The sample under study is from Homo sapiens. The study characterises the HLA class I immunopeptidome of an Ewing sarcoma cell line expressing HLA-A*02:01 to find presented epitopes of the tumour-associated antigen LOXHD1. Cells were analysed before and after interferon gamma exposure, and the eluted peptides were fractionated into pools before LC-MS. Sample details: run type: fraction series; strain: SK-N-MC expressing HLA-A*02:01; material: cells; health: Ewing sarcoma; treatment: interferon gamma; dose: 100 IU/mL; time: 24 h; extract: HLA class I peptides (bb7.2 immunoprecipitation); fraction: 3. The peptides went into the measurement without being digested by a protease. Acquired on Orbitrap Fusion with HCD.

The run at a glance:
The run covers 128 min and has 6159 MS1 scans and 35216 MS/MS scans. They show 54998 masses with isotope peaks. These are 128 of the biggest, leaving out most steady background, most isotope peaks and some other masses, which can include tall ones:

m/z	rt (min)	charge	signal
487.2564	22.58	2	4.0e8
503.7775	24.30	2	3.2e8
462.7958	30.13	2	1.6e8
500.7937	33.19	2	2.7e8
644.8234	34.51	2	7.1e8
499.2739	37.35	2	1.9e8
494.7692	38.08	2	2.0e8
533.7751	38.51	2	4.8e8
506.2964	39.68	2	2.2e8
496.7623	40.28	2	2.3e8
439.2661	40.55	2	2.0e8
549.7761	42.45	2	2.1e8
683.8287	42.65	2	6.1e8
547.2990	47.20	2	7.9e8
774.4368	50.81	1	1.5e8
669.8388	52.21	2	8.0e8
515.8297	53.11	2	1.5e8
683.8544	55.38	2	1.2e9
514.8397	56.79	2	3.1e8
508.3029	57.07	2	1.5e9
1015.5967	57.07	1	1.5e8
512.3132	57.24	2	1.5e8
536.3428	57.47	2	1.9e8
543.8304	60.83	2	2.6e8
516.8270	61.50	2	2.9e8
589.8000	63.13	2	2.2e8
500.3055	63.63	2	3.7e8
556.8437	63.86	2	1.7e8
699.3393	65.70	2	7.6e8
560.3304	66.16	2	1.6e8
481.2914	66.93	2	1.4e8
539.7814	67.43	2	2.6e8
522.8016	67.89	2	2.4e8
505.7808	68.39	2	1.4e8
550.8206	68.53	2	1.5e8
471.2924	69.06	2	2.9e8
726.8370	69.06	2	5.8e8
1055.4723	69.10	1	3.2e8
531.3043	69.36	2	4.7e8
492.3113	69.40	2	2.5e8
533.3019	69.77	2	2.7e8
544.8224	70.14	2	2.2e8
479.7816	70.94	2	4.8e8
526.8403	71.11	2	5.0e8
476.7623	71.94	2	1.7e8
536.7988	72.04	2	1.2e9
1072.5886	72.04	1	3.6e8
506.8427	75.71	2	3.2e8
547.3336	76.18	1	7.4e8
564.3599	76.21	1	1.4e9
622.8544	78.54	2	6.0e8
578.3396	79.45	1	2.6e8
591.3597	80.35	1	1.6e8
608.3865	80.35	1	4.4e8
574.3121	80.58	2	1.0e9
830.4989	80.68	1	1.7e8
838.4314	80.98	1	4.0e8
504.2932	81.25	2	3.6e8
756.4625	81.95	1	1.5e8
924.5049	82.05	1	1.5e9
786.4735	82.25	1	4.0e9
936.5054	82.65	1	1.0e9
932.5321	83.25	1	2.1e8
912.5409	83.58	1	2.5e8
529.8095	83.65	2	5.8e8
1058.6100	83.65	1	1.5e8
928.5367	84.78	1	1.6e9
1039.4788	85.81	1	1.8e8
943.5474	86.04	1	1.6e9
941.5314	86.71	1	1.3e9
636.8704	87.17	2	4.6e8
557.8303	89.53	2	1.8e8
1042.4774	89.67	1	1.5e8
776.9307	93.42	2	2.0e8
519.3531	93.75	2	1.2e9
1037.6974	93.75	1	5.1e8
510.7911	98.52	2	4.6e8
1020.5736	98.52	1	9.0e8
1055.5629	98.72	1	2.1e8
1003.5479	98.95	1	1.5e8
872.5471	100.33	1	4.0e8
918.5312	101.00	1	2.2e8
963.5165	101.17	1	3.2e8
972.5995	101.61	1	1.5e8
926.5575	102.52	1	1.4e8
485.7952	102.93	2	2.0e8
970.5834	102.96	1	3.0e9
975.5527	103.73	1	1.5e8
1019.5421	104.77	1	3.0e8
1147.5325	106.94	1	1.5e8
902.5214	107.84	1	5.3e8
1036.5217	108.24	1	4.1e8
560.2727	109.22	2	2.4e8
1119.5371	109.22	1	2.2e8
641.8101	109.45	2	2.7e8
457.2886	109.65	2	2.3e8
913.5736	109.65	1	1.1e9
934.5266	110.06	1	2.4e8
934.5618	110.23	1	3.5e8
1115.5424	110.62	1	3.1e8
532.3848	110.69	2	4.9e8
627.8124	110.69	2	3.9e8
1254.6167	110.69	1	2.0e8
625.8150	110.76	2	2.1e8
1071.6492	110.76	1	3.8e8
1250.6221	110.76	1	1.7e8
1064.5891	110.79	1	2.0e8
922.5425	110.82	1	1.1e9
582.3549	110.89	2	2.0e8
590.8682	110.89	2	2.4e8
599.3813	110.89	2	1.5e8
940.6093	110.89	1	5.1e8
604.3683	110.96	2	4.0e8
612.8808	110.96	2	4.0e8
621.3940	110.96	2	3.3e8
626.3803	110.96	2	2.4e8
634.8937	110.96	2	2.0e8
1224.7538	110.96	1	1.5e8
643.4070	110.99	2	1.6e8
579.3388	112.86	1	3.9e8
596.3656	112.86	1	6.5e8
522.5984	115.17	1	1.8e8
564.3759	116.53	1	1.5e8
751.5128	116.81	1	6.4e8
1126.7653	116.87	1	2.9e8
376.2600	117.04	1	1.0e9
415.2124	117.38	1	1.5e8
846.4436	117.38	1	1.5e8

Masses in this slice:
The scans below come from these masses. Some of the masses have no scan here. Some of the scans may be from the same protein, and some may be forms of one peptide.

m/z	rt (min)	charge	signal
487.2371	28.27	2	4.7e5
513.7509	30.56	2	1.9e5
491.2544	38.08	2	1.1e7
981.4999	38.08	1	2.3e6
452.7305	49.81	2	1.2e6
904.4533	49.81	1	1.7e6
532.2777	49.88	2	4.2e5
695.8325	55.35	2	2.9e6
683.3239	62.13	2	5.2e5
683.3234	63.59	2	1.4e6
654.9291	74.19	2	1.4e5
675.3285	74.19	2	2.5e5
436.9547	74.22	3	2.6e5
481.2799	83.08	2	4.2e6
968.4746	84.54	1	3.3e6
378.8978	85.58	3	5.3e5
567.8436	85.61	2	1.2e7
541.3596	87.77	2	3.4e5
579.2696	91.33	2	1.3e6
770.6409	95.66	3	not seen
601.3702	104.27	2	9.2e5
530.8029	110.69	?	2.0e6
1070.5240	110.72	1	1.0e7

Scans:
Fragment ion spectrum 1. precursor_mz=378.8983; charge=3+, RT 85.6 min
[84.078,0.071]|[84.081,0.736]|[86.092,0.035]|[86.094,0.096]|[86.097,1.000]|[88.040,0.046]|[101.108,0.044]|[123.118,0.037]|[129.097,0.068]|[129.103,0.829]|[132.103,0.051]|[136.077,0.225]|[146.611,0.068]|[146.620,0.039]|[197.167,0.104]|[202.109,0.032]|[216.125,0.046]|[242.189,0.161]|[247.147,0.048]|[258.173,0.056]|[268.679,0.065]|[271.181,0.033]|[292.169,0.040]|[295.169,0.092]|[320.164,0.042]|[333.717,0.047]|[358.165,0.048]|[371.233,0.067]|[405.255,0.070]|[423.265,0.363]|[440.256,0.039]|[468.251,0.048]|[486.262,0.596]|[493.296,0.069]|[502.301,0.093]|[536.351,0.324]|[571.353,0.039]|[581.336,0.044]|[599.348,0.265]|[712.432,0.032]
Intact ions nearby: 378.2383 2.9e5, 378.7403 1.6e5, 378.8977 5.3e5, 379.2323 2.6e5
Top candidate: KIEDLIKYL [secure, 99%]
Peak labels: 84.081: immonium K-NH3; 86.097: immonium L/I; 88.040: immonium D; 101.108: a1; 132.103: y1; 136.077: immonium Y; 242.189: b2; 268.679: y4^2; 292.169: int(KY); 295.169: y2; 358.165: int(IED); 371.233: b3; 405.255: y3-H2O; 423.265: y3; 468.251: b4-H2O; 486.262: b4; 493.296: b8-H2O^2; 502.301: b8^2; 536.351: y4; 571.353: a5; 581.336: b5-H2O; 599.348: b5; 712.432: b6

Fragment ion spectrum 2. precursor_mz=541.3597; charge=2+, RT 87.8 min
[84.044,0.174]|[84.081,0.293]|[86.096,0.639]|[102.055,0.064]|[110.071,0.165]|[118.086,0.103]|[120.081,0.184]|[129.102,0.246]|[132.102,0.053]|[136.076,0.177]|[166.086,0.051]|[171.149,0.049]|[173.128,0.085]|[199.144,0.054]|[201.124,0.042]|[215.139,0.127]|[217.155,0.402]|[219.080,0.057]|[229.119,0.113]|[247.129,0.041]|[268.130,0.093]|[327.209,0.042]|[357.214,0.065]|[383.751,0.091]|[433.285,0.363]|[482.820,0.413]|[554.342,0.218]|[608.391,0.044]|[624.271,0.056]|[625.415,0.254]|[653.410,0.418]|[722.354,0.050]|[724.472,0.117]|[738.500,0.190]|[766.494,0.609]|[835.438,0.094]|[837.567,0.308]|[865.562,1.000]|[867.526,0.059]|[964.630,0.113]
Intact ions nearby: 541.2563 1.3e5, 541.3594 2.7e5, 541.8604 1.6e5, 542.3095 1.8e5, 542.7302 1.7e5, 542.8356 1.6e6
Top candidate: RLLGNVLVVV [secure, 99%]
Peak labels: 86.096: immonium L/I; 118.086: y1; 199.144: y2-H2O; 217.155: y2; 327.209: b6^2; 383.751: b7^2; 433.285: b8^2; 482.820: b9^2; 554.342: b5; 625.415: a6; 653.410: b6; 738.500: a7; 766.494: b7; 837.567: a8; 865.562: b8; 964.630: b9

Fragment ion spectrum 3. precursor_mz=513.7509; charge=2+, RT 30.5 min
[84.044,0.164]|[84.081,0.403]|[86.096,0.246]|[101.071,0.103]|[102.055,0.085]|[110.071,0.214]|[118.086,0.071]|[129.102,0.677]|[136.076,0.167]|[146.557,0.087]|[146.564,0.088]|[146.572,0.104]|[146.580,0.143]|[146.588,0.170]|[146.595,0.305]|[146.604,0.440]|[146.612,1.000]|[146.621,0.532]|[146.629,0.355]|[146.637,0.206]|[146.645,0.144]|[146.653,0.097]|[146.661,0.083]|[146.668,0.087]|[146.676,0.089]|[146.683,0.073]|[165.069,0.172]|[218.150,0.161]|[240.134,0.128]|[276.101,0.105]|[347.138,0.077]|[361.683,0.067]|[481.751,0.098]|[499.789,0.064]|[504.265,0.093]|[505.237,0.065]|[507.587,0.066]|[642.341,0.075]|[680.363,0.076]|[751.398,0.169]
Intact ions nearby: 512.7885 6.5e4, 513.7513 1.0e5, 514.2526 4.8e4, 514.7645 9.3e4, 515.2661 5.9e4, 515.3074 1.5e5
Top candidate: M[Oxidation]QAGYLEKA [uncertain, 55%]
Peak labels: 84.044: immonium E-H2O; 84.081: immonium K-NH3; 86.096: immonium L/I; 101.071: immonium Q; 102.055: immonium E; 136.076: immonium Y; 218.150: y2; 276.101: b2; 347.138: b3; 481.751: parent-CH4SO^2; 505.237: parent-NH3^2; 680.363: y6; 751.398: y7

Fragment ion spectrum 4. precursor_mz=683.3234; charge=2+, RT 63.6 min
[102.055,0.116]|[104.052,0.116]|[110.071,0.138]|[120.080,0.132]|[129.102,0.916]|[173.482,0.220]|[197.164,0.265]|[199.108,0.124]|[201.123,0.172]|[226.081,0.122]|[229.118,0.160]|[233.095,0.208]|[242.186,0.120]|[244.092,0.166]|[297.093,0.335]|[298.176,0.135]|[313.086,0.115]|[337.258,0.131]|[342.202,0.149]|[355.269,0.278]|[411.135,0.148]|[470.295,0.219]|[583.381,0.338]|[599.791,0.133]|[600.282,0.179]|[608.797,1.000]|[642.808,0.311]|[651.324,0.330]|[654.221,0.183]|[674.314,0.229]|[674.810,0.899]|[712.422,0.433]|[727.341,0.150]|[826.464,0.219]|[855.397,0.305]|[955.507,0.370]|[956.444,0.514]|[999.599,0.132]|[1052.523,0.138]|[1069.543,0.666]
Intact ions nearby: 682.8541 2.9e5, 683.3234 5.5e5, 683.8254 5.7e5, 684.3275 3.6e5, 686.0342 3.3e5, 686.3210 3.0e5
Top candidate: KLLDLENENM[Oxidation]M [secure, 98%]
Peak labels: 102.055: immonium E; 104.052: immonium M; 201.123: int(LD-CO); 226.081: int(EN-H2O); 229.118: int(LD); 233.095: y2-CH4SO; 242.186: b2; 244.092: int(EN); 297.093: y2; 337.258: b3-H2O; 342.202: int(LLD); 355.269: b3; 411.135: y3; 470.295: b4; 583.381: b5; 599.791: b10-H2O^2; 600.282: b10-NH3^2; 608.797: b10^2; 651.324: parent-CH4SO^2; 654.221: y5; 674.314: parent-H2O^2; 674.810: parent-NH3^2; 712.422: b6; 826.464: b7; 955.507: b8; 1052.523: b9-NH3; 1069.543: b9

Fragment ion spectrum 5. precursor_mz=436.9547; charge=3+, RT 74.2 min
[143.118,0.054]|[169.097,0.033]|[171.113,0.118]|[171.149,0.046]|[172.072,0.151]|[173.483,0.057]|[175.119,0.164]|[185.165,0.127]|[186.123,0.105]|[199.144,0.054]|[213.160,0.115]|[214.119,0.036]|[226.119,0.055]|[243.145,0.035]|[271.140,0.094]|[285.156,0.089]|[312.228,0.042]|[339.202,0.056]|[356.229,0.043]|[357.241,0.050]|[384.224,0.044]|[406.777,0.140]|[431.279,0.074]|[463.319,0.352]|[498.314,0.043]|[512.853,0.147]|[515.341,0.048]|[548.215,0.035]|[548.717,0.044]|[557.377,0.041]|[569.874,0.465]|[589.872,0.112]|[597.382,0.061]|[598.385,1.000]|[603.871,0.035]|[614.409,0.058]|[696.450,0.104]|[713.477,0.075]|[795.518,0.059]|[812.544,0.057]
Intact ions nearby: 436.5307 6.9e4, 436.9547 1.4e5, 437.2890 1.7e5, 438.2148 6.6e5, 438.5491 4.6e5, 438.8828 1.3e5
Top candidate: LGNVLVVVLARR [secure, 99%]
Peak labels: 143.118: a2; 171.113: b2; 171.149: int(VV-CO); 172.072: int(GN); 175.119: y1; 185.165: int(VL-CO); 186.123: int(NV-CO); 199.144: int(VV); 213.160: int(VL); 214.119: int(NV); 271.140: int(GNV); 285.156: b3; 312.228: int(VLV); 356.229: a4; 357.241: y6^2; 384.224: b4; 406.777: y7^2; 431.279: parent-NH3^3; 463.319: y8^2; 498.314: y4-NH3; 512.853: y9^2; 515.341: y4; 569.874: y10^2; 589.872: y11-NH3^2; 597.382: y5-NH3; 598.385: y11^2; 614.409: y5; 696.450: y6-NH3; 713.477: y6; 795.518: y7-NH3; 812.544: y7

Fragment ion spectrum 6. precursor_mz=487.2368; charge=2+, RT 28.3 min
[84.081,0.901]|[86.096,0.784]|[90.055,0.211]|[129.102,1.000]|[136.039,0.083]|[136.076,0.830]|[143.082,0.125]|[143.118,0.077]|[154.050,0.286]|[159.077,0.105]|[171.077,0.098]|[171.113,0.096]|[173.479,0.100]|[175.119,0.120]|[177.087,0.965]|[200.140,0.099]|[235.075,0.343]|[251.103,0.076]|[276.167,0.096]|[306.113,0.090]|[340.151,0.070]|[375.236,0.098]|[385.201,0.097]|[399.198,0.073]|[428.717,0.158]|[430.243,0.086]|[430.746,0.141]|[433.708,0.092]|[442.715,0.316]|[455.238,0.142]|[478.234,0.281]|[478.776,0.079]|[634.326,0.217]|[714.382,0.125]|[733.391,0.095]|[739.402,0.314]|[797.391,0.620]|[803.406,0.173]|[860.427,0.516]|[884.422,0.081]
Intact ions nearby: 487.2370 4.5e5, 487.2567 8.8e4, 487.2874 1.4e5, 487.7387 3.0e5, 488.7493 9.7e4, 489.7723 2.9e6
Top candidate: SM[Oxidation]AKSLYSA [secure, 99%]
Peak labels: 84.081: immonium K-NH3; 86.096: immonium L/I; 90.055: y1; 136.076: immonium Y; 159.077: y2-H2O; 171.077: b2-CH4SO; 177.087: y2; 200.140: int(AK); 235.075: b2; 251.103: int(YS); 306.113: b3; 340.151: y3; 399.198: b7^2; 433.708: b8-H2O^2; 442.715: b8^2; 455.238: parent-CH4SO^2; 478.234: parent-H2O^2; 634.326: b6; 733.391: b7-CH4SO; 739.402: y7; 797.391: b7; 884.422: b8

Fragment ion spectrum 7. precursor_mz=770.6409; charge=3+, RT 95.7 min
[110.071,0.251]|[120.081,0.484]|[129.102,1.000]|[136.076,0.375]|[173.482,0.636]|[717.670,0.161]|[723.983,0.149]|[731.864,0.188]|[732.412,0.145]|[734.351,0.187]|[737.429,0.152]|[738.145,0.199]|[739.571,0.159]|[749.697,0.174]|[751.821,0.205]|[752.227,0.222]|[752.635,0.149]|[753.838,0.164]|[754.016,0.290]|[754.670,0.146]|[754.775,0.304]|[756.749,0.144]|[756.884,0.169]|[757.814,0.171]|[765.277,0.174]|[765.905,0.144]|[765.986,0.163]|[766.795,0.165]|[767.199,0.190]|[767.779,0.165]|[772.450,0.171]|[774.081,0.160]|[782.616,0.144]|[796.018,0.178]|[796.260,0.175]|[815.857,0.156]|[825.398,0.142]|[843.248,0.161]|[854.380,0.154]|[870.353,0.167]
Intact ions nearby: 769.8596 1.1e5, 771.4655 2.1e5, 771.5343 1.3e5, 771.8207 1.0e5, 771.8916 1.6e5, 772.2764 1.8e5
Top candidate: no peptide assigned

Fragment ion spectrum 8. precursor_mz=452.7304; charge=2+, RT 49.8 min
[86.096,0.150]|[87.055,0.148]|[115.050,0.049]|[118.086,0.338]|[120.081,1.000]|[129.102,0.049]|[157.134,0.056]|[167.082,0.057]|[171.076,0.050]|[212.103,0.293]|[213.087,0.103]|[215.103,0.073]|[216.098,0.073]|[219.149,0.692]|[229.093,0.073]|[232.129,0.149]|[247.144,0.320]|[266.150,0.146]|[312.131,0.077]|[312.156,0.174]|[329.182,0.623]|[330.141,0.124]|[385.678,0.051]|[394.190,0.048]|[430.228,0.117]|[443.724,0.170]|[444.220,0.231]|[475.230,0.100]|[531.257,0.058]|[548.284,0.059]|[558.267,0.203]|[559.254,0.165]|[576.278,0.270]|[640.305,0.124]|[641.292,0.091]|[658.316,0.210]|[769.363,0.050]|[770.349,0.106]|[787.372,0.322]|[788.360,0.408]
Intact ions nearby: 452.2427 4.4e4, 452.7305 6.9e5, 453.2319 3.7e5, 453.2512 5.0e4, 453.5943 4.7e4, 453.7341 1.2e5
Top candidate: FVGGNTPNV [secure, 99%]
Peak labels: 87.055: immonium N; 115.050: int(GG); 118.086: y1; 120.081: immonium F; 212.103: int(PN); 215.103: y2-NH3; 216.098: int(NT); 219.149: a2; 229.093: int(GGN); 232.129: y2; 247.144: b2; 312.156: y3-NH3; 329.182: y3; 330.141: int(GGNT); 430.228: y4; 443.724: parent-H2O^2; 444.220: parent-NH3^2; 475.230: b5; 548.284: a6; 558.267: b6-H2O; 559.254: b6-NH3; 576.278: b6; 640.305: y7-H2O; 641.292: y7-NH3; 658.316: y7; 769.363: b8-H2O; 770.349: b8-NH3; 787.372: b8

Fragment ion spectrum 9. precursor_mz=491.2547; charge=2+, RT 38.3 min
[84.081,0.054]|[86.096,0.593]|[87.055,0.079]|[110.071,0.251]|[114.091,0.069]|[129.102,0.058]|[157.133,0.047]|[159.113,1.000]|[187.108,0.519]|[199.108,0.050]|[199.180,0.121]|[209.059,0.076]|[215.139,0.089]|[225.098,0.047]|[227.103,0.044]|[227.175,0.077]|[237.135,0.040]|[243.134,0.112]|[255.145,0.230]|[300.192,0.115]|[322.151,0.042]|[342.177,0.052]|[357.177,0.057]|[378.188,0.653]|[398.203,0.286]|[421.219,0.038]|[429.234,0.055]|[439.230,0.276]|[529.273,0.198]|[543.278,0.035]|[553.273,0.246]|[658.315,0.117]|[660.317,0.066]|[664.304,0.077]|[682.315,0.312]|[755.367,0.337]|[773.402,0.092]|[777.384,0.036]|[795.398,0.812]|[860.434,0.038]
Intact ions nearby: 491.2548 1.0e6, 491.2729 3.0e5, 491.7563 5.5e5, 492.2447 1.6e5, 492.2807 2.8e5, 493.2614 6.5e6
Top candidate: SVLENPSHV [secure, 99%]
Peak labels: 86.096: immonium L/I; 87.055: immonium N; 110.071: immonium H; 159.113: a2; 187.108: b2; 215.139: int(LE-CO); 225.098: int(SH); 237.135: y2-H2O; 243.134: int(LE); 255.145: y2; 300.192: b3; 322.151: int(PSH); 342.177: y3; 357.177: int(LEN); 398.203: y7^2; 421.219: y4-H2O; 429.234: b4; 439.230: y4; 543.278: b5; 553.273: y5; 664.304: y6-H2O; 682.315: y6; 777.384: y7-H2O; 795.398: y7

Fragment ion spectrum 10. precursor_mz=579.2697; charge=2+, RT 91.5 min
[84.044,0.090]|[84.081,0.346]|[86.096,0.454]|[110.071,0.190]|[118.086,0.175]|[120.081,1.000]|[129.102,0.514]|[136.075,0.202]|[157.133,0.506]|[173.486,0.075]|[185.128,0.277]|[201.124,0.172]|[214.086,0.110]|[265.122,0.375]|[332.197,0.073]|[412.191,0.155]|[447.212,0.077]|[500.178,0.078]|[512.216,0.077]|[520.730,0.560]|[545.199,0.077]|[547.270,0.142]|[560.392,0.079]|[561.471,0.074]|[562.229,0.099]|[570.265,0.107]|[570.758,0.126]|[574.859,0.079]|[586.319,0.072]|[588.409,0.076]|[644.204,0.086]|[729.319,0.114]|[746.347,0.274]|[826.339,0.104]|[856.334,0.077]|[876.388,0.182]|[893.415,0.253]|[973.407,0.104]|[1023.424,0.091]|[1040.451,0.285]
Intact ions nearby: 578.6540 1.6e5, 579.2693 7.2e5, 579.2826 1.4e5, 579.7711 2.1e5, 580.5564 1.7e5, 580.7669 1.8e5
Top candidate: ALFGNNEFM[Oxidation]V [secure, 99%]
Peak labels: 84.044: immonium E-H2O; 86.096: immonium L/I; 118.086: y1; 120.081: immonium F; 157.133: a2; 185.128: b2; 201.124: y2-CH4SO; 265.122: y2; 332.197: b3; 412.191: y3; 547.270: parent-CH4SO^2; 570.265: parent-H2O^2; 570.758: parent-NH3^2; 729.319: b7-NH3; 746.347: b7; 826.339: y7; 876.388: b8-NH3; 893.415: b8; 973.407: y8; 1023.424: b9-NH3; 1040.451: b9

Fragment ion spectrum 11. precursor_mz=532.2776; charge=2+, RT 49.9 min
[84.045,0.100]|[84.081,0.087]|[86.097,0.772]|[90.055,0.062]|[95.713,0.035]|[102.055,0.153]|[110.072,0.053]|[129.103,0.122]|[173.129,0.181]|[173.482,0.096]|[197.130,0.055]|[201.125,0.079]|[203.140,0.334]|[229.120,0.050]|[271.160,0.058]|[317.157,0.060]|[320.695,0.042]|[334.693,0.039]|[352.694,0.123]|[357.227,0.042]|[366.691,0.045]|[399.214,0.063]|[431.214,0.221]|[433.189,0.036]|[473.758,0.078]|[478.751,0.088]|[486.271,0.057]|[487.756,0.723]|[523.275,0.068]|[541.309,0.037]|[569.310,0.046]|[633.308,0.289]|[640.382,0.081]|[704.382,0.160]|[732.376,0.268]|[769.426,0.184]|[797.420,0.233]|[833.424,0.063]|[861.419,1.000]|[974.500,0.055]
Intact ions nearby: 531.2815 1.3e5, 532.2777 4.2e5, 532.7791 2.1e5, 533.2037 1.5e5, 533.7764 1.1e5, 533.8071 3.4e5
Top candidate: SLREM[Oxidation]VELA [secure, 99%]
Peak labels: 84.045: immonium E-H2O; 86.097: immonium L/I; 90.055: y1; 102.055: immonium E; 173.129: a2; 201.125: b2; 203.140: y2; 229.120: int(VE); 317.157: b5^2; 357.227: b3; 366.691: b6^2; 431.214: b7^2; 433.189: int(REM[Oxidation]); 478.751: b8-H2O^2; 486.271: b4; 487.756: b8^2; 523.275: parent-H2O^2; 569.310: b5-CH4SO; 633.308: b5; 704.382: a6; 732.376: b6; 797.420: b7-CH4SO; 833.424: a7; 861.419: b7; 974.500: b8

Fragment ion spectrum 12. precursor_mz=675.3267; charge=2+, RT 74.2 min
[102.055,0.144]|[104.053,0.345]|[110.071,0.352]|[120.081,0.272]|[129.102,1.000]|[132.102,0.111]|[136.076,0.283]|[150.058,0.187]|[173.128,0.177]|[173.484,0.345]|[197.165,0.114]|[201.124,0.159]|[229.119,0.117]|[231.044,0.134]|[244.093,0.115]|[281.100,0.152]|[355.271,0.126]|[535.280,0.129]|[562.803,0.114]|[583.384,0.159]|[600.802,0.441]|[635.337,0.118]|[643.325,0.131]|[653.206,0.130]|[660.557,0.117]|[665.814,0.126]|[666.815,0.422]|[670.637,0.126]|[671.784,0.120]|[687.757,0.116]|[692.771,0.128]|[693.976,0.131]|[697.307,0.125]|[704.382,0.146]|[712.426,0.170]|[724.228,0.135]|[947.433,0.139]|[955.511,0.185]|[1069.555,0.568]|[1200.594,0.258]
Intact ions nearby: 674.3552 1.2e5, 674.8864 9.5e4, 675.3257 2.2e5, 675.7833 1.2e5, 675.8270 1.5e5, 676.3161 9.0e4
Against scan 4, this peptide measures about 15.99 Da lighter. Recurring here: scan 4's b3, b5, b6, b8 and b9. Shifted by that mass, divided by the ion's charge: that scan's b10^2 to 600.802, y2 to 281.100.
Top candidate: KLLDLENENMM [secure, 99%]
Peak labels: 102.055: immonium E; 104.053: immonium M; 150.058: y1; 281.100: y2; 355.271: b3; 535.280: b9^2; 583.384: b5; 600.802: b10^2; 666.815: parent-NH3^2; 712.426: b6; 955.511: b8; 1069.555: b9; 1200.594: b10

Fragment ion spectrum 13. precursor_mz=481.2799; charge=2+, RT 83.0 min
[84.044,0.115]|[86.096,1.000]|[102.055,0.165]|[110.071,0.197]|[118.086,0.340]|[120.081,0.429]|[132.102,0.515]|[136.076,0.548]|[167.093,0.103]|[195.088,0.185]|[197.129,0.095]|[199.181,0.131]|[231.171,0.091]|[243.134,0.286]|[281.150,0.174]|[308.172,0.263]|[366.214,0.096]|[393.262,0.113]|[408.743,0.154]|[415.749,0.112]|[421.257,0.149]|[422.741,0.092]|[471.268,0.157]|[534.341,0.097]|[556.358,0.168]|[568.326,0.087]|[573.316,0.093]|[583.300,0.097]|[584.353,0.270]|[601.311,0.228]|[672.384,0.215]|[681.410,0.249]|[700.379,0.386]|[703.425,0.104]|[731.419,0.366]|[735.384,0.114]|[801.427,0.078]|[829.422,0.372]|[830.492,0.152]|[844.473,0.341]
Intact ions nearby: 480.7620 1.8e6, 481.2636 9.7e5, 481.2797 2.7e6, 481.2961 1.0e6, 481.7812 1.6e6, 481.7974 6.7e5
Top candidate: LLGHIFYV [secure, 99%]
Peak labels: 86.096: immonium L/I; 110.071: immonium H; 118.086: y1; 120.081: immonium F; 136.076: immonium Y; 167.093: int(GH-CO); 195.088: int(GH); 199.181: a2; 281.150: y2; 308.172: int(LGH); 393.262: a4; 421.257: b4; 422.741: b7^2; 534.341: b5; 681.410: b6; 735.384: y6; 844.473: b7

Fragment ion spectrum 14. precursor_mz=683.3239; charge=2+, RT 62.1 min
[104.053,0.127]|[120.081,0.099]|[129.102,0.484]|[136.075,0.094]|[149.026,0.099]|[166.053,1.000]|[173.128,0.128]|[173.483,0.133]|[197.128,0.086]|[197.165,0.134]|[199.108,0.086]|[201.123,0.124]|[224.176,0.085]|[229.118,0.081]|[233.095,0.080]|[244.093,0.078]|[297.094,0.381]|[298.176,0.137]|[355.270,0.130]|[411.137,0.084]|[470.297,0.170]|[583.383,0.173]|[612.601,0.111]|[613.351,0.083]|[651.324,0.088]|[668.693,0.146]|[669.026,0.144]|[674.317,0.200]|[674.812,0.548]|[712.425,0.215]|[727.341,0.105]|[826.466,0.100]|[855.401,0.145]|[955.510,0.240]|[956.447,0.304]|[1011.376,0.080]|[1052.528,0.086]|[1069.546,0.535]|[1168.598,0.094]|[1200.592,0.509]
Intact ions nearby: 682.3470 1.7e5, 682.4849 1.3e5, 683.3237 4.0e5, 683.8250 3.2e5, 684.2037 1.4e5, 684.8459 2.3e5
The same precursor as scan 4. A modification may sit on another residue here, which would move the fragments between the two sites. The peaks in common include that scan's b4, b5, b6, b7, b8, b9, y2 and y3.
Top candidate: KLLDLENENMM[Oxidation] [secure, 99%]
Peak labels: 104.053: immonium M; 166.053: y1; 201.123: int(LD-CO); 224.176: b2-H2O; 229.118: int(LD); 233.095: y2-CH4SO; 244.093: int(EN); 297.094: y2; 355.270: b3; 411.137: y3; 470.297: b4; 583.383: b5; 651.324: parent-CH4SO^2; 674.317: parent-H2O^2; 674.812: parent-NH3^2; 712.425: b6; 826.466: b7; 955.510: b8; 1011.376: y8; 1052.528: b9-NH3; 1069.546: b9; 1200.592: b10

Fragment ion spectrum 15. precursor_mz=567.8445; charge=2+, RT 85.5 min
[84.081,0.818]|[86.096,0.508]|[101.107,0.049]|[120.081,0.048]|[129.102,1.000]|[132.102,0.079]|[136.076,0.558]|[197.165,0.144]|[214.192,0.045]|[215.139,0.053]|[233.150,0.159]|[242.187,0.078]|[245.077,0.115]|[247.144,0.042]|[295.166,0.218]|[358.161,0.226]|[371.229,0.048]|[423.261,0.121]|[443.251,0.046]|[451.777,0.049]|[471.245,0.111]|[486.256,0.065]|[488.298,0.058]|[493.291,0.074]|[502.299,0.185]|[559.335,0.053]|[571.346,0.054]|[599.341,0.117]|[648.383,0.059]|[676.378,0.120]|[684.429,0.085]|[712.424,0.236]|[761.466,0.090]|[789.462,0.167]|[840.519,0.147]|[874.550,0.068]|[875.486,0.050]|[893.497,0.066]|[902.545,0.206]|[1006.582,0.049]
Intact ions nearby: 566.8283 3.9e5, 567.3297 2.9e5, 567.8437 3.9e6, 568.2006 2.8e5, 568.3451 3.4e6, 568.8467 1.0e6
Same neutral mass as scan 1, at another charge and at about the same time. Shared peaks include scan 1's b3, b4, b5, b6, b8^2, y1, y2 and y3.
Top candidate: KIEDLIKYL [secure, 99%]
Peak labels: 84.081: immonium K-NH3; 86.096: immonium L/I; 101.107: a1; 132.102: y1; 136.076: immonium Y; 214.192: a2; 242.187: b2; 245.077: int(ED); 295.166: y2; 358.161: int(IED); 371.229: b3; 423.261: y3; 471.245: int(IEDL); 486.256: b4; 493.291: b8-H2O^2; 502.299: b8^2; 559.335: parent-NH3^2; 571.346: a5; 599.341: b5; 684.429: a6; 712.424: b6; 840.519: b7; 875.486: y7-H2O; 893.497: y7; 1006.582: y8

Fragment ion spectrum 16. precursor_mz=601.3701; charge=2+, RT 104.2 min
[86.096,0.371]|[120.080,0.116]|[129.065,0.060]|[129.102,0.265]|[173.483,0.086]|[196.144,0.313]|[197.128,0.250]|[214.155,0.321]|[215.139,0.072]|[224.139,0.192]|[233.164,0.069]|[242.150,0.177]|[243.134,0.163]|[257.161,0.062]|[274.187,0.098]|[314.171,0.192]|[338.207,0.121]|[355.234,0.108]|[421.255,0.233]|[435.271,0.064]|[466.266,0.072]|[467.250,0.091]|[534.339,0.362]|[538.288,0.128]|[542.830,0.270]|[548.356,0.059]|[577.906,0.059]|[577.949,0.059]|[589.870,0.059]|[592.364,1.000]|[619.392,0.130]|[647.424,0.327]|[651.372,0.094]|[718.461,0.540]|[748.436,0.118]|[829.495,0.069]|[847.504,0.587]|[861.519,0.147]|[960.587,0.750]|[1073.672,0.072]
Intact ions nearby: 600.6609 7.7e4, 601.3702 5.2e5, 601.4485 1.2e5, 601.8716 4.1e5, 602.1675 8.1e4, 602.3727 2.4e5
Top candidate: QLLEALLFRV [secure, 99%]
Peak labels: 86.096: immonium L/I; 120.080: immonium F; 214.155: a2; 215.139: int(LE-CO); 224.139: b2-H2O; 242.150: b2; 243.134: int(LE); 257.161: y2-NH3; 274.187: y2; 314.171: int(LEA); 338.207: b3-NH3; 355.234: b3; 421.255: y3; 466.266: b4-H2O; 467.250: b4-NH3; 534.339: y4; 538.288: b5-NH3; 542.830: b9^2; 592.364: parent-H2O^2; 647.424: y5; 651.372: b6-NH3; 718.461: y6; 829.495: y7-H2O; 847.504: y7; 960.587: y8; 1073.672: y9

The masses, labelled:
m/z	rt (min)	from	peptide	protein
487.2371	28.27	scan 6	SM[Oxidation]AKSLYSA	MYO9A (or a close relative)
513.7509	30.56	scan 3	M[Oxidation]QAGYLEKA (uncertain)	MAU2, if the peptide is right
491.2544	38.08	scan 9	SVLENPSHV	ZFC3H1
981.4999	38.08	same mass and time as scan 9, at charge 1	SVLENPSHV	ZFC3H1
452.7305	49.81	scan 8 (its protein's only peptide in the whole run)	FVGGNTPNV	APOL2 (rests on one peptide)
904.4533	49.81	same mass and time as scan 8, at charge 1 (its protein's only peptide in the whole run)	FVGGNTPNV	APOL2 (rests on one peptide)
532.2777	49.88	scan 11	SLREM[Oxidation]VELA	CPSF3
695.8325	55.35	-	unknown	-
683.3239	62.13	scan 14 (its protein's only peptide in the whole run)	KLLDLENENMM[Oxidation]	FMNL3 (rests on one peptide)
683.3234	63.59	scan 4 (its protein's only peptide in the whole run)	KLLDLENENM[Oxidation]M	FMNL3 (rests on one peptide)
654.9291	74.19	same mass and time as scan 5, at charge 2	LGNVLVVVLARR	Hemoglobin fetal subunit beta (P02081) of Bos taurus (or a close relative), a contaminant
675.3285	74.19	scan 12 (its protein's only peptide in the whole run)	KLLDLENENMM	FMNL3 (rests on one peptide)
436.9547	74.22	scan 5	LGNVLVVVLARR	Hemoglobin fetal subunit beta (P02081) of Bos taurus (or a close relative), a contaminant
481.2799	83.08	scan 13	LLGHIFYV	MAU2
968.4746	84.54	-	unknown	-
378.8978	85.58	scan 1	KIEDLIKYL	DCTN3
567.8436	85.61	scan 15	KIEDLIKYL	DCTN3
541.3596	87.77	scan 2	RLLGNVLVVV	Hemoglobin fetal subunit beta (P02081) of Bos taurus (or a close relative), a contaminant
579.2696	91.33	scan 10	ALFGNNEFM[Oxidation]V	MYO9A
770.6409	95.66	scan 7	unknown	-
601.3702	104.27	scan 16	QLLEALLFRV	ZFC3H1
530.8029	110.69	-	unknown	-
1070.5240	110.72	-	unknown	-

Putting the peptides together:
- Scans 2 and 5: 2 peptides of Hemoglobin fetal subunit beta (P02081, Bos taurus), a common contaminant. These scans cover residues 103-116 of its 145 residues.
- Scans 6 and 10: 2 peptides of Unconventional myosin-IXa (MYO9A, B2RTY4). These scans cover residues 497-505 and 2539-2548 of its 2548 residues. 1 of the peptides could also come from a close relative.
- Scans 9 and 16: 2 peptides of Zinc finger C3H1 domain-containing protein (ZFC3H1, O60293). These scans cover residues 1353-1361 and 1476-1485 of its 1989 residues.